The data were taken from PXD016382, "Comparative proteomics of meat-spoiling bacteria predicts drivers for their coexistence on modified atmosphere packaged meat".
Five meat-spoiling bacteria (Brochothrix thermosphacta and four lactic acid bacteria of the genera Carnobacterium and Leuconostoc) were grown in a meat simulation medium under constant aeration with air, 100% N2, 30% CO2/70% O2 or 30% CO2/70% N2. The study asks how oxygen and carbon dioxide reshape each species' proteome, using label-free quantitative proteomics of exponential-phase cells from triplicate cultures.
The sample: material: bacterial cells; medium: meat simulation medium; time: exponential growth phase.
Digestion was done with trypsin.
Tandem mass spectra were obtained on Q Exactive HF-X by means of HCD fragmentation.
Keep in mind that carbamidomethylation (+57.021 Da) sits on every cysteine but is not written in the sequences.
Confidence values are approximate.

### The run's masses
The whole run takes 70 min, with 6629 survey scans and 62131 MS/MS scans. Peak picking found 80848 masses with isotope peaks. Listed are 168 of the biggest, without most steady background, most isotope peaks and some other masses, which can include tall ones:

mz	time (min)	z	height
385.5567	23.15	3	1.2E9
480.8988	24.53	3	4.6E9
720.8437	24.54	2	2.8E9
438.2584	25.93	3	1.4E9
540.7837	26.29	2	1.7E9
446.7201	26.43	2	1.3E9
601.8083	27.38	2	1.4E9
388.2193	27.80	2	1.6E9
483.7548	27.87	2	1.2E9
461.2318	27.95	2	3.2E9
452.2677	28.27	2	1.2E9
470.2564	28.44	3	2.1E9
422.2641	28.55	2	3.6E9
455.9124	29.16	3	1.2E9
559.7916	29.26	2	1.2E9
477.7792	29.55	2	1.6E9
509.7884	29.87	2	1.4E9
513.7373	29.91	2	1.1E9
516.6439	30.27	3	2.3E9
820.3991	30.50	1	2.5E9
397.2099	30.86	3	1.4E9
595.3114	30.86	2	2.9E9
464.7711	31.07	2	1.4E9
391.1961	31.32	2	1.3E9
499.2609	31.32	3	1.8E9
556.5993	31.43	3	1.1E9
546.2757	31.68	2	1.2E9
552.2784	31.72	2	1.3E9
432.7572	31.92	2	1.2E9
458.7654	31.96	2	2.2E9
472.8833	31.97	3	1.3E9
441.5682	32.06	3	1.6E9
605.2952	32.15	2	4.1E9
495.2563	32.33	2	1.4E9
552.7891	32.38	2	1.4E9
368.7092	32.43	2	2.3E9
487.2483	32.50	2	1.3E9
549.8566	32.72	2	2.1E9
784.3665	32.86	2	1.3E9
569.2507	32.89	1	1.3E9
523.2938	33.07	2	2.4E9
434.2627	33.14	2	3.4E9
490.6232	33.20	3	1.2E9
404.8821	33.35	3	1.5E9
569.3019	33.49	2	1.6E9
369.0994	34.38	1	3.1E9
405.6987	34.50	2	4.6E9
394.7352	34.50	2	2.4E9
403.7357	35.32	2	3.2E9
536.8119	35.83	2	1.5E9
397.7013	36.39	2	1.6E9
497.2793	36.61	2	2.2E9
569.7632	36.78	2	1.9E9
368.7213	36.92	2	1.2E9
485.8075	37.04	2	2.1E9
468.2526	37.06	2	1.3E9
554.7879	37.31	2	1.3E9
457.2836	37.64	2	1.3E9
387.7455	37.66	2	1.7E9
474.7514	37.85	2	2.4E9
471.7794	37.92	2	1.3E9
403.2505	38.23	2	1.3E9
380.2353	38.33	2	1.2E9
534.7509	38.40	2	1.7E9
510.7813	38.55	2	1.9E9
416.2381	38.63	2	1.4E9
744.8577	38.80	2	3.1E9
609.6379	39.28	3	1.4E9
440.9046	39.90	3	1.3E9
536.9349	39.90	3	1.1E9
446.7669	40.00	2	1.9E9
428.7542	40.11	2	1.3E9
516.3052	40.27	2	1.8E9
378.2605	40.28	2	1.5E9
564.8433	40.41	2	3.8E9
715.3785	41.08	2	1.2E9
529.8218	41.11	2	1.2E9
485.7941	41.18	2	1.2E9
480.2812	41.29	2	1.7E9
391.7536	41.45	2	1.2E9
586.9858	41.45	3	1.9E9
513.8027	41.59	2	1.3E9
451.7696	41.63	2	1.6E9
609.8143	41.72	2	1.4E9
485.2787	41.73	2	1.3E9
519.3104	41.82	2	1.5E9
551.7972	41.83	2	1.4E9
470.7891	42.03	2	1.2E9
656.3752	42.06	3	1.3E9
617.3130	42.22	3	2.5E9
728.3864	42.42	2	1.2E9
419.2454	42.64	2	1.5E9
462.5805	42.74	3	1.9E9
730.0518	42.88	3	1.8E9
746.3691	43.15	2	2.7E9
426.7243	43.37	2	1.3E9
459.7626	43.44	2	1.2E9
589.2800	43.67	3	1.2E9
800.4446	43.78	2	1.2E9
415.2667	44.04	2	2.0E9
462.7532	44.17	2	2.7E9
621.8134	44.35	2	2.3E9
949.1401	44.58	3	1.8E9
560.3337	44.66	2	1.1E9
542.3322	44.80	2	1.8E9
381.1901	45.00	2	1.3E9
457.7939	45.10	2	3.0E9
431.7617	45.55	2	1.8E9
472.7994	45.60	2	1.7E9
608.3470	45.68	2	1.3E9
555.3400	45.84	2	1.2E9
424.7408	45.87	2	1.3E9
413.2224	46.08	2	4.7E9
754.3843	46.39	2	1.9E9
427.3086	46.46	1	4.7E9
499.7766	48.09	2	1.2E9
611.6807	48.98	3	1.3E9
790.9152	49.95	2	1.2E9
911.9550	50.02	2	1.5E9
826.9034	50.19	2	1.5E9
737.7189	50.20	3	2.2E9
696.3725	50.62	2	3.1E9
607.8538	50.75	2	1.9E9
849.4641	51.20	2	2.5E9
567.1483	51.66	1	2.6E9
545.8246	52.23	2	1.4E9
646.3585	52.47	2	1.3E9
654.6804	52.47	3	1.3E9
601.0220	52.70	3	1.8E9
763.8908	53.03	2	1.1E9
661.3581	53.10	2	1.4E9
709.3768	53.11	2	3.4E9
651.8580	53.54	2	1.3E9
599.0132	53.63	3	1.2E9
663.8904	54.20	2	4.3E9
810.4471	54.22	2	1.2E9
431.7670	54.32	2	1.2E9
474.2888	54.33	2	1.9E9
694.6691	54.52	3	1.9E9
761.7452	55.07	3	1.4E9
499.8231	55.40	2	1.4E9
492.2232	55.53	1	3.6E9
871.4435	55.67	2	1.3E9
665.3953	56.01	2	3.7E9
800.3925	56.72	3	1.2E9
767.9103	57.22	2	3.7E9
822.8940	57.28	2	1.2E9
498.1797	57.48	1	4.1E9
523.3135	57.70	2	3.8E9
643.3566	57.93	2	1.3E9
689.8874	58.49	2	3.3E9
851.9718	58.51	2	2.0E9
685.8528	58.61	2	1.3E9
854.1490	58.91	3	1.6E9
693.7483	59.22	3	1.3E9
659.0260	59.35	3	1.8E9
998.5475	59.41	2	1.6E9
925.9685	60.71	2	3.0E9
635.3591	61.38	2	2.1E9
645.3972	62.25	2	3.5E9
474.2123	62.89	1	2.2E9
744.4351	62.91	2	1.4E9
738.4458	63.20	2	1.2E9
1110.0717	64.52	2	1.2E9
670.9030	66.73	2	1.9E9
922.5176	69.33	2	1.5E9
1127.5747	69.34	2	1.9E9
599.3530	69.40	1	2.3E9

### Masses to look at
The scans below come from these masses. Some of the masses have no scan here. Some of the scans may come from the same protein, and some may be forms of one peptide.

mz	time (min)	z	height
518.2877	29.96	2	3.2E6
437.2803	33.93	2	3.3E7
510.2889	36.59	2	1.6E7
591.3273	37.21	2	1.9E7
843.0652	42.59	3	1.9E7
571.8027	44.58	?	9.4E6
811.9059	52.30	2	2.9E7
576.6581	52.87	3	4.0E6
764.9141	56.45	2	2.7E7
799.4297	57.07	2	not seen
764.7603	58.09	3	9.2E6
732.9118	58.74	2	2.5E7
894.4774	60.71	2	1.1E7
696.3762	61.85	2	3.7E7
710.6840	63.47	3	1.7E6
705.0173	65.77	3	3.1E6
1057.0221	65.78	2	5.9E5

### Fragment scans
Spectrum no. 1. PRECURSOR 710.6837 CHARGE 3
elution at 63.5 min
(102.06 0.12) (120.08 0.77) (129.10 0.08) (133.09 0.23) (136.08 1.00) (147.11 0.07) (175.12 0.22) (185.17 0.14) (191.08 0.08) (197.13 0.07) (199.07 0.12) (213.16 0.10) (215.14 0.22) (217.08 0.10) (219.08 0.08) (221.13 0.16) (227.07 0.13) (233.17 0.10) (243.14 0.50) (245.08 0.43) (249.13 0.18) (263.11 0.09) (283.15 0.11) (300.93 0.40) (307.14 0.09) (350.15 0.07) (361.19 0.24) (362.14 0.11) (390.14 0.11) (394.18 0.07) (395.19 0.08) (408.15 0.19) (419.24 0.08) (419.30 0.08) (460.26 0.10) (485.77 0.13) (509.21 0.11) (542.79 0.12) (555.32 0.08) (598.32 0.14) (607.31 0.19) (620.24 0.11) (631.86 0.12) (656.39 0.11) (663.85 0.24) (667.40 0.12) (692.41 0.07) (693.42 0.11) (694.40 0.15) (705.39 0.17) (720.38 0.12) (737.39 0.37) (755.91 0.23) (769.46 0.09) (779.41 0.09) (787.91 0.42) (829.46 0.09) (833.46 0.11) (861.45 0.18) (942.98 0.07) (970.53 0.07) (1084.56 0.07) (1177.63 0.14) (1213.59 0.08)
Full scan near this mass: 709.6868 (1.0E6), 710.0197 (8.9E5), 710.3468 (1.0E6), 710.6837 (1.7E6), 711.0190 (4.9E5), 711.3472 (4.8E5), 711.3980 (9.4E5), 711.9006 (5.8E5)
Peaks accounted for: {"175.12": "y1 +R", "361.19": "y3 +GE", "460.26": "y4 +V", "720.38": "y6 +M[+15.9949]L", "833.46": "y7 +L", "970.53": "y8 +H", "485.77": "y8++", "1084.56": "y9 +N", "542.79": "y9++", "607.31": "y10++ +E", "663.85": "y11++ +I", "737.39": "y12++ +F", "787.91": "y13++ +T", "861.45": "y14++ +F", "942.98": "y15++ +Y", "245.08": "b2 +ED", "408.15": "b3 +Y", "769.46": "y7-CH4SO", "631.86": "y11-CH4SO++", "705.39": "y12-CH4SO++", "755.91": "y13-CH4SO++", "227.07": "b2-H2O", "390.14": "b3-H2O", "102.06": "a1", "217.08": "a2", "185.17": "internal-LV-CO", "213.16": "internal-LV", "215.14": "internal-IE-CO", "221.13": "internal-FT-CO", "243.14": "internal-IE", "249.13": "internal-FT", "120.08": "imm F", "136.08": "imm Y"}
Sequences that fit:
- EDYFTFIENHLM[+15.9949]LVGER selected as M+1 - 99%

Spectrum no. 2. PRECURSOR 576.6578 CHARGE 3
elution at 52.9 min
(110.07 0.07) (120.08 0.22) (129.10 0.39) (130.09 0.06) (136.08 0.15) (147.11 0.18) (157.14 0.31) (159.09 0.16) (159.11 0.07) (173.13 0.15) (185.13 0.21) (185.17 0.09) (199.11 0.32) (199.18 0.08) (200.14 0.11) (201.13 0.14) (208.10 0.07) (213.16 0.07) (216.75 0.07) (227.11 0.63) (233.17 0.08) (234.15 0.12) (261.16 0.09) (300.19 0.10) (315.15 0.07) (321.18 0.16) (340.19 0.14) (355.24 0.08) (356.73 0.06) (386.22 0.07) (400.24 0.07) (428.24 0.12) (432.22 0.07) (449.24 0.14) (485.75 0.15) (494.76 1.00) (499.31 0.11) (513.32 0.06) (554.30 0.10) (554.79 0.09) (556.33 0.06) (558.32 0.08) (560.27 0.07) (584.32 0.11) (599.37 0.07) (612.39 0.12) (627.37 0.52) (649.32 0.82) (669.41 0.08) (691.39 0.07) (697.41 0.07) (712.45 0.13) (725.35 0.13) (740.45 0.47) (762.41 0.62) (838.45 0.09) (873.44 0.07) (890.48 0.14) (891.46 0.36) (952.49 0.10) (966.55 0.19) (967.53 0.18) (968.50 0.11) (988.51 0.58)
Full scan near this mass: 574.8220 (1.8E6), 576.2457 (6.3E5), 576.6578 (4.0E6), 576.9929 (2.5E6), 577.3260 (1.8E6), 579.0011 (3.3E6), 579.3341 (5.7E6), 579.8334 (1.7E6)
Peaks accounted for: {"147.11": "y1 +K", "234.15": "y2 +S", "321.18": "y3 +S", "449.24": "y4 +Q", "649.32": "y6 +AE", "762.41": "y7 +I", "891.46": "y8 +E", "988.51": "y9 +P", "494.76": "y9++", "200.14": "b2 +AK", "386.22": "b3 +W", "627.37": "b6 +AGL", "740.45": "b7 +L", "966.55": "b9 +PE", "129.10": "y1-H2O", "130.09": "y1-NH3", "432.22": "y4-NH3", "560.27": "y5-H2O", "873.44": "y8-H2O", "485.75": "y9-H2O++", "599.37": "a6", "157.14": "internal-IA-CO", "185.13": "internal-IA", "199.11": "internal-PE-CO", "227.11": "internal-PE", "315.15": "internal-WAG", "340.19": "internal-LPE", "355.24": "internal-AGLL", "428.24": "internal-WAGL", "159.09": "imm W"}
Sequences that fit:
- AKWAGLLPEIAEQSSK - 99%

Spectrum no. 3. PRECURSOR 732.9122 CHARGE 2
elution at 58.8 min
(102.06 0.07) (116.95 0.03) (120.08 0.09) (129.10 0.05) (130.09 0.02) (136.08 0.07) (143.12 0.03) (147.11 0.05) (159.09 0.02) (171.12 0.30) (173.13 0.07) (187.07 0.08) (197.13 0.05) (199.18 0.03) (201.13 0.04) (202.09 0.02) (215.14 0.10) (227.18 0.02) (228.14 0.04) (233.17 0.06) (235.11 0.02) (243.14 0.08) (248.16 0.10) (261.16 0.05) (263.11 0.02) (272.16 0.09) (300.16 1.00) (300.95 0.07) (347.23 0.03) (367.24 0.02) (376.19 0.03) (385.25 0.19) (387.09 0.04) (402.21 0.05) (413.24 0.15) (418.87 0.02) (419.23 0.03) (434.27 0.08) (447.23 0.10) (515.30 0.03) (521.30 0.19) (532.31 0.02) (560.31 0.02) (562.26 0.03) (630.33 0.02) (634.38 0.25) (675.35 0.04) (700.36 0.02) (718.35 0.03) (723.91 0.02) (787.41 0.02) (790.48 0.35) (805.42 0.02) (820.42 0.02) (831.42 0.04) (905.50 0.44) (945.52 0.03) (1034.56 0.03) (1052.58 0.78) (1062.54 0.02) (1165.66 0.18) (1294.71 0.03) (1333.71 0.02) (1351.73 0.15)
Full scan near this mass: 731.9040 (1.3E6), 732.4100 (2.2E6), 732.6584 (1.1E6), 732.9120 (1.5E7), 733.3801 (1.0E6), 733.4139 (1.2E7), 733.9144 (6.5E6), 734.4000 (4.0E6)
Peaks accounted for: {"147.11": "y1 +K", "248.16": "y2 +T", "347.23": "y3 +V", "434.27": "y4 +S", "521.30": "y5 +S", "634.38": "y6 +I", "790.48": "y8 +GV", "905.50": "y9 +D", "1052.58": "y10 +F", "1165.66": "y11 +I", "1294.71": "y12 +E", "1351.73": "y13 +G", "171.12": "b2 +IG", "300.16": "b3 +E", "413.24": "b4 +I", "560.31": "b5 +F", "129.10": "y1-H2O", "130.09": "y1-NH3", "1034.56": "y10-H2O", "1333.71": "y13-H2O", "143.12": "a2", "272.16": "a3", "385.25": "a4", "723.91": "p-H2O++", "173.13": "internal-IS-CO", "187.07": "internal-GE", "201.13": "internal-IS", "215.14": "internal-EI-CO", "233.17": "internal-IF-CO", "235.11": "internal-FD-CO", "243.14": "internal-EI", "261.16": "internal-IF", "263.11": "internal-FD", "376.19": "internal-IFD", "447.23": "internal-GEIF", "102.06": "imm E", "120.08": "imm F"}
Sequences that fit:
- IGEIFDGVISSVTK - 99%

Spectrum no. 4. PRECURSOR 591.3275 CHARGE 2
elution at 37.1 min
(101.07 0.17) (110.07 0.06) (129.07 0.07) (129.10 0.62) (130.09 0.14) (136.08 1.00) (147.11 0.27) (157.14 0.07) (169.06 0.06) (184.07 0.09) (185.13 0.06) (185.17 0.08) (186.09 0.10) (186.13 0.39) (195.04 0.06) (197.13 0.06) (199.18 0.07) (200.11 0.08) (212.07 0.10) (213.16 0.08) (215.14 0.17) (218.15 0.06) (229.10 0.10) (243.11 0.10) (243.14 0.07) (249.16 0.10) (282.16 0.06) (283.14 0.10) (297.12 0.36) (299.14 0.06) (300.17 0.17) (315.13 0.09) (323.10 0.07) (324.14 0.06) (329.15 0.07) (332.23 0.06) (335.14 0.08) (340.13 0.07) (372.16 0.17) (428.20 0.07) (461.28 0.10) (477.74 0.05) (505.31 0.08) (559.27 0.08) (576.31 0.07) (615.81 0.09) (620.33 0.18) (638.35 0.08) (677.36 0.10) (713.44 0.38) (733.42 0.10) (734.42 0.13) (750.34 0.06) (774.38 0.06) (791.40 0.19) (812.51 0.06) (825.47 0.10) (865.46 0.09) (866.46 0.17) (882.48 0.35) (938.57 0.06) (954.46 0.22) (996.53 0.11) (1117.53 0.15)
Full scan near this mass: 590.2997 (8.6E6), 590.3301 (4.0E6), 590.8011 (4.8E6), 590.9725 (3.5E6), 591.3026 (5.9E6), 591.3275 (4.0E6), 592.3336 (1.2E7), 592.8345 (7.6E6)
Peaks accounted for: {"147.11": "y1 +K", "218.15": "y2 +A", "638.35": "y6", "882.48": "y8 +PF", "996.53": "y9 +N", "186.13": "b2 +GK", "300.17": "b3 +N", "129.10": "y1-H2O", "130.09": "y1-NH3", "865.46": "y8-NH3", "282.16": "b3-H2O", "283.14": "b3-NH3", "136.08": "imm Y"}
Sequences that fit:
- GKNPFYSAVAK - 99%
Probable co-eluting peptide: NNQAILYYNTDEGKK/3 at m/z 590.97, with b2 229.10, y3 332.23, b4 428.20, y4 461.28, y5 576.31, y6 677.36, y7 791.40, y8 954.46, y9 1117.53

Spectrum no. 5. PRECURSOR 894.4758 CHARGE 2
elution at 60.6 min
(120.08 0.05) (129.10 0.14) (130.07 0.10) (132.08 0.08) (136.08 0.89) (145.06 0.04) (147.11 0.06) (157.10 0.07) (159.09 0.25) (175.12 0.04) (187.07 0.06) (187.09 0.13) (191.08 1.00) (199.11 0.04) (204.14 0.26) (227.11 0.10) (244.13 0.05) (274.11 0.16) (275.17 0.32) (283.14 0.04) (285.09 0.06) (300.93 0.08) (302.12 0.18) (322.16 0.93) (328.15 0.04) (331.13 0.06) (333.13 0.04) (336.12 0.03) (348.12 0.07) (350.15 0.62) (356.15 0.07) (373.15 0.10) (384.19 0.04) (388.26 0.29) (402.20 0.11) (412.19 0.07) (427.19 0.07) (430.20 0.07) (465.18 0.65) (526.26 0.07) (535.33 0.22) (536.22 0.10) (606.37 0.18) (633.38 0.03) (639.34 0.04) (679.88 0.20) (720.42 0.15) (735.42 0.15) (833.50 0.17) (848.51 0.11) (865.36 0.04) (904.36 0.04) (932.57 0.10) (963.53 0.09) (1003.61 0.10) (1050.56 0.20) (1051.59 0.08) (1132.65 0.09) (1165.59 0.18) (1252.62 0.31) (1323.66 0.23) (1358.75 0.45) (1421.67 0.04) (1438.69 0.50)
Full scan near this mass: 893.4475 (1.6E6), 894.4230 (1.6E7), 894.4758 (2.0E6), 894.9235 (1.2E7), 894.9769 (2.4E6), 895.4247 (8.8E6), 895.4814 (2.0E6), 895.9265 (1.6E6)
Peaks accounted for: {"175.12": "y1 +R", "633.38": "y5", "720.42": "y6 +S", "833.50": "y7 +I", "932.57": "y8 +V", "1003.61": "y9 +A", "1132.65": "y10 +E", "1358.75": "y12 +PE", "679.88": "y12++", "157.10": "b2 +GV", "244.13": "b3 +S", "430.20": "b5 +GE", "283.14": "b4-H2O", "412.19": "b5-H2O", "129.10": "a2", "402.20": "a5"}
Sequences that fit:
- GVSGEPEEAVISTMLLR - 99%
Probable co-eluting peptide: YWDASDSDIEAFLAGK/2 at m/z 894.42, with y1 147.11, y2 204.14, y3 275.17, b2 350.15, y4 388.26, b3 465.18, y5 535.33, b4 536.22, y6 606.37, y7 735.42, y9 963.53, y10 1050.56, y11 1165.59, y12 1252.62, y13 1323.66, y14 1438.69

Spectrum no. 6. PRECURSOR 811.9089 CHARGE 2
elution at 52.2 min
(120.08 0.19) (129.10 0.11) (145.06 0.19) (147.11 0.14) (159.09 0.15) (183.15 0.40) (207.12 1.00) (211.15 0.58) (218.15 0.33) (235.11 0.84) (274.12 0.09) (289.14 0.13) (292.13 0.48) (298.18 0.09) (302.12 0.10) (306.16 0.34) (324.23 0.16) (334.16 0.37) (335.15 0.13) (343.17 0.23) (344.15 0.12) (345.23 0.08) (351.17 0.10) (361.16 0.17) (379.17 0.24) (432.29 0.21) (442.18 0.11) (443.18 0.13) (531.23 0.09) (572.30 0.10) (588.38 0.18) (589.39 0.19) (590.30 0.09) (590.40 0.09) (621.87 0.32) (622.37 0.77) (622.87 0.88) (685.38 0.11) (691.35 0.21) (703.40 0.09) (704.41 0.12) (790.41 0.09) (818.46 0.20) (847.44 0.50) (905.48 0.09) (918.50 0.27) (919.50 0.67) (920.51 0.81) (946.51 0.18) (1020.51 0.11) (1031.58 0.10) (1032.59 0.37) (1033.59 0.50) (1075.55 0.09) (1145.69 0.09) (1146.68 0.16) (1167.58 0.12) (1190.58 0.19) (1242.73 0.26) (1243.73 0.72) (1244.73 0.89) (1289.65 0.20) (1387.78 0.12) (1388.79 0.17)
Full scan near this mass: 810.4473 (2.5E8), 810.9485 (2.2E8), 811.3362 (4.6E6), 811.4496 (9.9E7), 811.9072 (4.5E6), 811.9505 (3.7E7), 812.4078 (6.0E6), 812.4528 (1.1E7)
Peaks accounted for: {"345.23": "y3 +AVR", "691.35": "y7", "790.41": "y8 +V", "847.44": "y9 +G", "946.51": "y10 +V", "1075.55": "y11 +E", "1190.58": "y12 +D", "1289.65": "y13 +V", "334.16": "b2 +WF", "306.16": "a2", "120.08": "imm F", "159.09": "imm W"}
Sequences that fit:
- WFVDEVGVSSGDAVR - 90%

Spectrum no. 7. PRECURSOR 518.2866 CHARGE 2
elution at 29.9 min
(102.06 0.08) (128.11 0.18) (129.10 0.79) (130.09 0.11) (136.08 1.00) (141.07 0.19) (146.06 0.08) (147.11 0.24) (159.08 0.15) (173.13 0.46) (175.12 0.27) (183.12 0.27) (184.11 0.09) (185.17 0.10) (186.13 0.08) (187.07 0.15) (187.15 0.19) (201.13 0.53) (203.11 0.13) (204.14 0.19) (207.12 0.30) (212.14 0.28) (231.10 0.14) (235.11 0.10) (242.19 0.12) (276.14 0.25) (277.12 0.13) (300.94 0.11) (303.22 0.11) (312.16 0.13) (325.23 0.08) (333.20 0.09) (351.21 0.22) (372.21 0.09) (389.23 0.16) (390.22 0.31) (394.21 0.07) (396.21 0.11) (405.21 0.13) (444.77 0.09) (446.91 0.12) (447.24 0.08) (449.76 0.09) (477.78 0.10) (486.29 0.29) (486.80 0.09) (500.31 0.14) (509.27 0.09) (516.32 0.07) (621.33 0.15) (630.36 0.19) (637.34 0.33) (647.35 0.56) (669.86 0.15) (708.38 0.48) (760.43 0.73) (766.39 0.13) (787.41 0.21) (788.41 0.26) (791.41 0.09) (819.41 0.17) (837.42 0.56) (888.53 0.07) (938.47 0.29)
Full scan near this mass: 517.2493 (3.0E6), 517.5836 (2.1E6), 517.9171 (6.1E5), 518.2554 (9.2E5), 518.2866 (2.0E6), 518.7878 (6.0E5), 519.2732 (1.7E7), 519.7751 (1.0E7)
Peaks accounted for: {"175.12": "y1 +R", "405.21": "y3 +TE", "647.35": "y5 +EI", "760.43": "y6 +I", "888.53": "y7 +K", "444.77": "y7++", "276.14": "b2 +M[+15.9949]K", "389.23": "b3 +I", "212.14": "b2-CH4SO", "325.23": "b3-CH4SO", "486.29": "p-CH4SO++", "102.06": "imm E"}
Sequences that fit:
- M[+15.9949]KIEITER - 98%

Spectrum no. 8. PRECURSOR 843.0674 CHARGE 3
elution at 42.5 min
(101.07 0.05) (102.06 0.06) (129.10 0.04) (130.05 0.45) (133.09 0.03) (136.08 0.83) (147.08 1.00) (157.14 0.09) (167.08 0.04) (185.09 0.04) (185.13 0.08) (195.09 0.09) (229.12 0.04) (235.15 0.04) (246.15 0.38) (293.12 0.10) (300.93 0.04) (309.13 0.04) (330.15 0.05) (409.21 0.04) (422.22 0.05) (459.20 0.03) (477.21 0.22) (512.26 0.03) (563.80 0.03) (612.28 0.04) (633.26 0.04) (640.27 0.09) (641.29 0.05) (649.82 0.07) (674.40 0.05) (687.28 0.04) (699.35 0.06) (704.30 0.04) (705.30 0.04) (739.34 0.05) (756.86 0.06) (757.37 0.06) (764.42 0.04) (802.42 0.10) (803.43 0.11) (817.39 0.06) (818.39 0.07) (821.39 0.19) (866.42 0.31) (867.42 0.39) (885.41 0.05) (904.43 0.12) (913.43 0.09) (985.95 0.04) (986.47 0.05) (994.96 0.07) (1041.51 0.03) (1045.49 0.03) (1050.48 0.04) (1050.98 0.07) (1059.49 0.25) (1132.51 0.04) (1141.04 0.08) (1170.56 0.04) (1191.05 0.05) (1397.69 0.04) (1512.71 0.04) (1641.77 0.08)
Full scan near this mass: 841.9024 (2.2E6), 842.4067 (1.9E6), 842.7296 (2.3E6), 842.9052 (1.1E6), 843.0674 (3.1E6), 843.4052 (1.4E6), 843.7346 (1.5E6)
Peaks accounted for: {"147.08": "y1 +Q", "246.15": "y2 +V", "409.21": "y3 +Y", "885.41": "y7", "195.09": "b2 +GH", "309.13": "b3 +N", "422.22": "b4 +L", "764.42": "b7 +KVD", "1041.51": "b9 +YN", "1170.56": "b10 +E", "649.82": "b11++ +Q", "1397.69": "b12 +V", "699.35": "b12++", "1512.71": "b13 +D", "756.86": "b13++", "1641.77": "b14 +E", "821.39": "b14++", "913.43": "b16++ +PS", "994.96": "b17++ +Y", "1059.49": "b18++ +E", "1141.04": "b19++ +Y", "130.05": "y1-NH3", "229.12": "y2-NH3", "512.26": "b9-H2O++", "904.43": "b16-H2O++", "985.95": "b17-H2O++", "1050.48": "b18-H2O++", "1050.98": "b18-NH3++", "1132.51": "b19-NH3++", "167.08": "internal-PS-H2O", "185.09": "internal-PS", "293.12": "internal-YE", "477.21": "internal-EPSY", "640.27": "internal-PSYEY", "739.34": "internal-PSYEYV", "101.07": "imm Q", "102.06": "imm E", "136.08": "imm Y", "757.37": "b13++ 13C"}
Sequences that fit:
- GHNLKVDYNEQVDEPSYEYVQ selected as M+1 - 99%

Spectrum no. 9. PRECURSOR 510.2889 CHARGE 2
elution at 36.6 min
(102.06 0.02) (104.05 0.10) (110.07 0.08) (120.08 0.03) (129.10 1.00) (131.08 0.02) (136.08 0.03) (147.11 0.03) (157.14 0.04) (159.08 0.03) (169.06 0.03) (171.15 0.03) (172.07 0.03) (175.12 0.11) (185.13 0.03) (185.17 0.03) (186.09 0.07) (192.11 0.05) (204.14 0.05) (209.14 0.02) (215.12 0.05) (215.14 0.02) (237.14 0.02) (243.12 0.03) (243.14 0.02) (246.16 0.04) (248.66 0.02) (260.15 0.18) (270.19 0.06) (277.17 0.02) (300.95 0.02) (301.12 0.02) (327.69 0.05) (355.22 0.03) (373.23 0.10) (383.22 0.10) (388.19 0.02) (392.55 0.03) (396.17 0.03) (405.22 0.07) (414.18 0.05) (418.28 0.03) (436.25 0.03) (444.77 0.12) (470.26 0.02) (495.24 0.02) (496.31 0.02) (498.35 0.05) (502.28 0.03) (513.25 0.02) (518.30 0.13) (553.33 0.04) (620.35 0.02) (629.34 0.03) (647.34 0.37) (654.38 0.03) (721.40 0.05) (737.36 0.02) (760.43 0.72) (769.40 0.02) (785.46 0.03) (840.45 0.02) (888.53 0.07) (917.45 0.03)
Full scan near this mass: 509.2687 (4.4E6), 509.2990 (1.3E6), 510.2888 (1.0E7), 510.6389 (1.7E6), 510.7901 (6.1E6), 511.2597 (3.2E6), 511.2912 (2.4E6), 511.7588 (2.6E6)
Relative to scan 7, the neutral mass is about 16.00 Da lighter. Shared peaks include that scan's y1, y3, y5, y6, y7 and y7++. Moved by the same mass: scan 7's b2 to 260.15, b3 to 373.23.
Peaks accounted for: {"175.12": "y1 +R", "405.22": "y3 +TE", "518.30": "y4 +I", "647.34": "y5 +E", "760.43": "y6 +I", "888.53": "y7 +K", "444.77": "y7++", "260.15": "b2 +MK", "373.23": "b3 +I", "502.28": "b4 +E", "388.19": "y3-NH3", "629.34": "y5-H2O", "436.25": "y7-NH3++", "243.12": "b2-NH3", "355.22": "b3-H2O", "215.14": "internal-IT", "243.14": "internal-IE", "102.06": "imm E", "104.05": "imm M"}
Sequences that fit:
- MKIEITER - 99%

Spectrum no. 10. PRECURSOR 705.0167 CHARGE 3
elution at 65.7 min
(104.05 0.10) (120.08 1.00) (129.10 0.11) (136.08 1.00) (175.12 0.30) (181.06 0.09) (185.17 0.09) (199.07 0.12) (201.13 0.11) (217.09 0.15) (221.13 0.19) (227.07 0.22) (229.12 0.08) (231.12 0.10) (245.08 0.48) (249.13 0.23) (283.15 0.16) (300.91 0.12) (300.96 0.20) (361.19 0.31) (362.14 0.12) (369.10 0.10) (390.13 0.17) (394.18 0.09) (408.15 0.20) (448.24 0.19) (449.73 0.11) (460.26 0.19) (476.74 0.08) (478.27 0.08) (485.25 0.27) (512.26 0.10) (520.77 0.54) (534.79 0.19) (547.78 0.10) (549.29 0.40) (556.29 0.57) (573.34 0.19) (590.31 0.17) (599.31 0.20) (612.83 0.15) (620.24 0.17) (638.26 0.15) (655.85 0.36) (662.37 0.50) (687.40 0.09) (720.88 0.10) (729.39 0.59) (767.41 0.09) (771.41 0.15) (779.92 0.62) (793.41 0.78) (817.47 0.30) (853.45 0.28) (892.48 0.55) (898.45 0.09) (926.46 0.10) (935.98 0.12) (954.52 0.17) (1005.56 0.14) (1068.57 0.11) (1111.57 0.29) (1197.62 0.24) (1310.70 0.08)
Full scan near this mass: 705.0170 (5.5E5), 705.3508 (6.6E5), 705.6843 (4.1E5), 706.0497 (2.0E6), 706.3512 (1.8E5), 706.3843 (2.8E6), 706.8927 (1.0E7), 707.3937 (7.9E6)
Peaks accounted for: {"175.12": "y1 +R", "361.19": "y3 +GE", "460.26": "y4 +V", "573.34": "y5 +L", "817.47": "y7 +LM", "954.52": "y8 +H", "1068.57": "y9 +N", "534.79": "y9++", "1197.62": "y10 +E", "599.31": "y10++", "1310.70": "y11 +I", "655.85": "y11++", "729.39": "y12++ +F", "779.92": "y13++ +T", "853.45": "y14++ +F", "245.08": "b2 +ED", "408.15": "b3 +Y", "590.31": "y10-H2O++", "720.88": "y12-NH3++", "771.41": "y13-NH3++", "926.46": "y15-NH3++", "227.07": "b2-H2O", "390.13": "b3-H2O", "638.26": "b5-H2O", "217.09": "a2", "221.13": "internal-FT-CO", "231.12": "internal-FT-H2O", "249.13": "internal-FT", "104.05": "imm M", "120.08": "imm F", "136.08": "imm Y"}
Sequences that fit:
- EDYFTFIENHLMLVGER - 99%

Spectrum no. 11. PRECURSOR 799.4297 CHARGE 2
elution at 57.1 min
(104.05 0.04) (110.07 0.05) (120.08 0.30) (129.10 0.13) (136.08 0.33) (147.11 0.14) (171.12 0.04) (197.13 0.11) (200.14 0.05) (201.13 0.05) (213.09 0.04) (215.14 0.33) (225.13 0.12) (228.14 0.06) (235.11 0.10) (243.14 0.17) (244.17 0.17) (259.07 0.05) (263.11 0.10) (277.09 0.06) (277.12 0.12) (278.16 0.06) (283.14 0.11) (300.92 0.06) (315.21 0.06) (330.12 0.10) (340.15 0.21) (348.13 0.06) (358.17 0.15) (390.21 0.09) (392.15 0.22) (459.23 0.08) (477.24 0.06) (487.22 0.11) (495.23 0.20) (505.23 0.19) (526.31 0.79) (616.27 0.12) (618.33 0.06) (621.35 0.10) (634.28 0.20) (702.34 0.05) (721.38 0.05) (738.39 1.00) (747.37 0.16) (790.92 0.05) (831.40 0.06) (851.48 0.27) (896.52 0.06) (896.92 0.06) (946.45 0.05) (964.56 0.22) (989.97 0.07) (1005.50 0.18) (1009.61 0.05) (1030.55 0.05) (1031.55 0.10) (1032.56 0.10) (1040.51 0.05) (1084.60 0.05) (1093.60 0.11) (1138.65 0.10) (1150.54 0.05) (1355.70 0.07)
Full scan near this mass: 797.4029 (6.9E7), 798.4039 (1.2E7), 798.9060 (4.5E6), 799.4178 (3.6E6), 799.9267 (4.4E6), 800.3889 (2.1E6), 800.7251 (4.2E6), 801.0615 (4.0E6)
Peaks accounted for: {"147.11": "y1 +K", "244.17": "y2 +P", "315.21": "y3 +A", "526.31": "y5 +PN", "738.39": "y7 +PD", "851.48": "y8 +I", "964.56": "y9 +L", "1093.60": "y10 +E", "1355.70": "y12 +DF", "243.14": "b2 +EI", "358.17": "b3 +D", "505.23": "b4 +F", "634.28": "b5 +E", "747.37": "b6 +L", "129.10": "y1-H2O", "225.13": "b2-H2O", "340.15": "b3-H2O", "487.22": "b4-H2O", "616.27": "b5-H2O", "215.14": "a2", "477.24": "a4", "213.09": "internal-PD", "235.11": "internal-DF-CO", "263.11": "internal-DF", "277.12": "internal-FE", "283.14": "internal-PNA", "390.21": "internal-FEL", "392.15": "internal-DFE", "495.23": "internal-PDPNA", "120.08": "imm F"}
Sequences that fit:
- EIDFELIPDPNAPK - 90%

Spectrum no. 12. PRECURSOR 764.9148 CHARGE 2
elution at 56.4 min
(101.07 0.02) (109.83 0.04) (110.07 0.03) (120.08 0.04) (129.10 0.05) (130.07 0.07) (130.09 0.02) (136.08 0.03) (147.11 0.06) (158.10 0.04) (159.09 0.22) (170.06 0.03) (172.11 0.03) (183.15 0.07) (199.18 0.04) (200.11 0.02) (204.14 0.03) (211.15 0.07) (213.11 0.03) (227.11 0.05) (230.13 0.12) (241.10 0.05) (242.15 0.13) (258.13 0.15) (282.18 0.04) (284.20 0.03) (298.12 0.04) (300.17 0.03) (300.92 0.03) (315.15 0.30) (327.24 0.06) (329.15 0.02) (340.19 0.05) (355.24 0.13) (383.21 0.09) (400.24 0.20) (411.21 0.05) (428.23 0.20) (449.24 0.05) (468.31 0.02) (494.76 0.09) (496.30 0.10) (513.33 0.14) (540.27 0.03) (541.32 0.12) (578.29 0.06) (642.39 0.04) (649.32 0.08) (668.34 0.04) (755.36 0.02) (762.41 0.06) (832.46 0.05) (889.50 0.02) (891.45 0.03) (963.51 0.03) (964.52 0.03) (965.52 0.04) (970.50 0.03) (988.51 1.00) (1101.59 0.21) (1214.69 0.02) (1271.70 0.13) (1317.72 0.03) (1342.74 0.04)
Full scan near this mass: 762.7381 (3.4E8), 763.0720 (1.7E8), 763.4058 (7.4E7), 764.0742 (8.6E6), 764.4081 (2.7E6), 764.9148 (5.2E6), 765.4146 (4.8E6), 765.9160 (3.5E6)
Compared with scan 2, this peptide measures about 199.14 Da lighter. Recurring here: scan 2's y1, y4, y6, y7, y8, y9 and y9++. Moved by the same mass: scan 2's b6 to 428.23 (b4 here), b7 to 541.32 (b5 here).
Peaks accounted for: {"147.11": "y1 +K", "449.24": "y4 +QSS", "578.29": "y5 +E", "649.32": "y6 +A", "762.41": "y7 +I", "891.45": "y8 +E", "988.51": "y9 +P", "494.76": "y9++", "1101.59": "y10 +L", "1214.69": "y11 +L", "1271.70": "y12 +G", "1342.74": "y13 +A", "258.13": "b2 +WA", "315.15": "b3 +G", "428.23": "b4 +L", "541.32": "b5 +L", "129.10": "y1-H2O", "130.09": "y1-NH3", "970.50": "y9-H2O", "230.13": "a2", "400.24": "a4", "513.33": "a5", "183.15": "internal-LP-CO", "211.15": "internal-LP", "227.11": "internal-PE", "242.15": "internal-AGL", "284.20": "internal-GLL", "329.15": "internal-AEQ", "340.19": "internal-LPE", "355.24": "internal-AGLL", "540.27": "internal-PEIAE", "668.34": "internal-PEIAEQ", "101.07": "imm Q", "159.09": "imm W"}
Sequences that fit:
- WAGLLPEIAEQSSK - 99%

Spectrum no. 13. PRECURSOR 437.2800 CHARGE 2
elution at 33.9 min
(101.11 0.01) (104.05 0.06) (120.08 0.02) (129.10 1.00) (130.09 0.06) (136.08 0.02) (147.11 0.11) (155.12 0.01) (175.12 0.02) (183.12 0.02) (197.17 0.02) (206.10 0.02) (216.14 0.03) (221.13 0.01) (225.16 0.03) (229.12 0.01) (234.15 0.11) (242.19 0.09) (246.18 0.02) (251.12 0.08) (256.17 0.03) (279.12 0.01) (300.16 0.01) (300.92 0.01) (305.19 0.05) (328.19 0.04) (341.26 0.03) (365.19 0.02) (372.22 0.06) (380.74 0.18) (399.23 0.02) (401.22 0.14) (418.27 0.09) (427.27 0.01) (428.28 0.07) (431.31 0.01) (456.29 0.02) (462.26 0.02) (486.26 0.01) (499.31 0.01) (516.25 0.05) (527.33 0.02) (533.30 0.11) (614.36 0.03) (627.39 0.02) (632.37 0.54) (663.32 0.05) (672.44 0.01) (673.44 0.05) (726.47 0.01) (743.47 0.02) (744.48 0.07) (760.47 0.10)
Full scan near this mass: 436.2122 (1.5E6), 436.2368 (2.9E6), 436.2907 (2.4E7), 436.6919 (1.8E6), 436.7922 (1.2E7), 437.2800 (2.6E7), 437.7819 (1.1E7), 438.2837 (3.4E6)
Peaks accounted for: {"147.11": "y1 +K", "234.15": "y2 +S", "305.19": "y3 +A", "418.27": "y4 +L", "533.30": "y5 +D", "632.37": "y6 +V", "760.47": "y7 +K", "380.74": "y7++", "242.19": "b2 +LK", "341.26": "b3 +V", "456.29": "b4 +D", "129.10": "y1-H2O", "130.09": "y1-NH3", "216.14": "y2-H2O", "614.36": "y6-H2O", "372.22": "y7-NH3++", "225.16": "b2-NH3", "428.28": "p-H2O++", "229.12": "internal-DL", "300.16": "internal-DLA", "328.19": "internal-VDL", "399.23": "internal-VDLA", "101.11": "imm K"}
Sequences that fit:
- LKVDLASK - 99%

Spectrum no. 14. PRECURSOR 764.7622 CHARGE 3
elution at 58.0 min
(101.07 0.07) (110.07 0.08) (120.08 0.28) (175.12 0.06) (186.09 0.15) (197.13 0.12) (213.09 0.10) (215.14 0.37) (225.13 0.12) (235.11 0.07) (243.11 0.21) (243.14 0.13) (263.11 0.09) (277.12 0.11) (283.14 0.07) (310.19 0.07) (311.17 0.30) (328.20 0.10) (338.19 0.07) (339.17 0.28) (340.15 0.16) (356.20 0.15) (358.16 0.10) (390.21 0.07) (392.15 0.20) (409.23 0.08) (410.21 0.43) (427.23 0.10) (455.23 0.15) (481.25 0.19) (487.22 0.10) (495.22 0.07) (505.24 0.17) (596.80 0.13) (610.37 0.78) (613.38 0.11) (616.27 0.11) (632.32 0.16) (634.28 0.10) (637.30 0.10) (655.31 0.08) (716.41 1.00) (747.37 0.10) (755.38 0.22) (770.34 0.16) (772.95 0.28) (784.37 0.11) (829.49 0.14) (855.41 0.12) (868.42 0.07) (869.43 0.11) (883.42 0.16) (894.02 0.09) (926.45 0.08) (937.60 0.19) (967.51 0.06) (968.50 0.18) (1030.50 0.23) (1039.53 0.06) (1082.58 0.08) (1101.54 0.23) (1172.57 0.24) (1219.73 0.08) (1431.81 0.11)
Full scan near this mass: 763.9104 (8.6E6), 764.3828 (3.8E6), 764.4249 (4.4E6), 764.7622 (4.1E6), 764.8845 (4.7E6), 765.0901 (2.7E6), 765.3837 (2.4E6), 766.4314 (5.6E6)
Peaks accounted for: {"175.12": "y1 +R", "613.38": "y5", "937.60": "y8 +PKV", "1219.73": "y11 +PNA", "610.37": "y11++", "1431.81": "y13 +PD", "716.41": "y13++", "772.95": "y14++ +I", "829.49": "y15++ +L", "894.02": "y16++ +E", "243.14": "b2 +EI", "358.16": "b3 +D", "505.24": "b4 +F", "634.28": "b5 +E", "747.37": "b6 +L", "225.13": "b2-H2O", "340.15": "b3-H2O", "487.22": "b4-H2O", "616.27": "b5-H2O", "215.14": "a2", "186.09": "internal-NA", "197.13": "internal-VP", "213.09": "internal-PD", "235.11": "internal-DF-CO", "263.11": "internal-DF", "277.12": "internal-FE", "283.14": "internal-PNA", "390.21": "internal-FEL", "392.15": "internal-DFE", "495.22": "internal-PDPNA", "120.08": "imm F"}
Sequences that fit:
- EIDFELIPDPNAPKVPVIER selected as M+1 - 99%

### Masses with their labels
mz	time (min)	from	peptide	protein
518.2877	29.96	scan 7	M[+15.9949]KIEITER	HesB/YadR/YfhF family protein (A0AAW9K3B3)
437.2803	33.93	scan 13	LKVDLASK	rnr
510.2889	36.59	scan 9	MKIEITER	HesB/YadR/YfhF family protein (A0AAW9K3B3)
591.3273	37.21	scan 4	GKNPFYSAVAK	rnr
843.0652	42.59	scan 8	GHNLKVDYNEQVDEPSYEYVQ selected as M+1	HesB/YadR/YfhF family protein (A0AAW9K3B3)
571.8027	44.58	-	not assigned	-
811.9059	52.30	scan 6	WFVDEVGVSSGDAVR	HesB/YadR/YfhF family protein (A0AAW9K3B3)
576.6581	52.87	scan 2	AKWAGLLPEIAEQSSK	rnr
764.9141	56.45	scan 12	WAGLLPEIAEQSSK	rnr
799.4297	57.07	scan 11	EIDFELIPDPNAPK	rnr
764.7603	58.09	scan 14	EIDFELIPDPNAPKVPVIER selected as M+1	rnr
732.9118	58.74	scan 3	IGEIFDGVISSVTK	rnr
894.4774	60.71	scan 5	GVSGEPEEAVISTMLLR	rnr
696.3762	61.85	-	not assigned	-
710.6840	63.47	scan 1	EDYFTFIENHLM[+15.9949]LVGER selected as M+1	rnr
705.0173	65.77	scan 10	EDYFTFIENHLMLVGER	rnr
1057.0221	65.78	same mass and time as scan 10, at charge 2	EDYFTFIENHLMLVGER	rnr

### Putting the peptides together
- Scans 1, 2, 3, 4, 5, 10, 11, 12, 13 and 14: 9 peptides of Ribonuclease R (rnr, A0AAW9JXW4). These scans cover residues 528-544, 599-614, 639-652, 674-690, 714-733, 771-778 and 791-801 of its 807 residues.
- Scans 6, 7, 8 and 9: 3 peptides of HesB/YadR/YfhF family protein (RAK27_16580, A0AAW9K3B3). These scans cover residues 1-8, 12-26 and 76-96 of its 96 residues.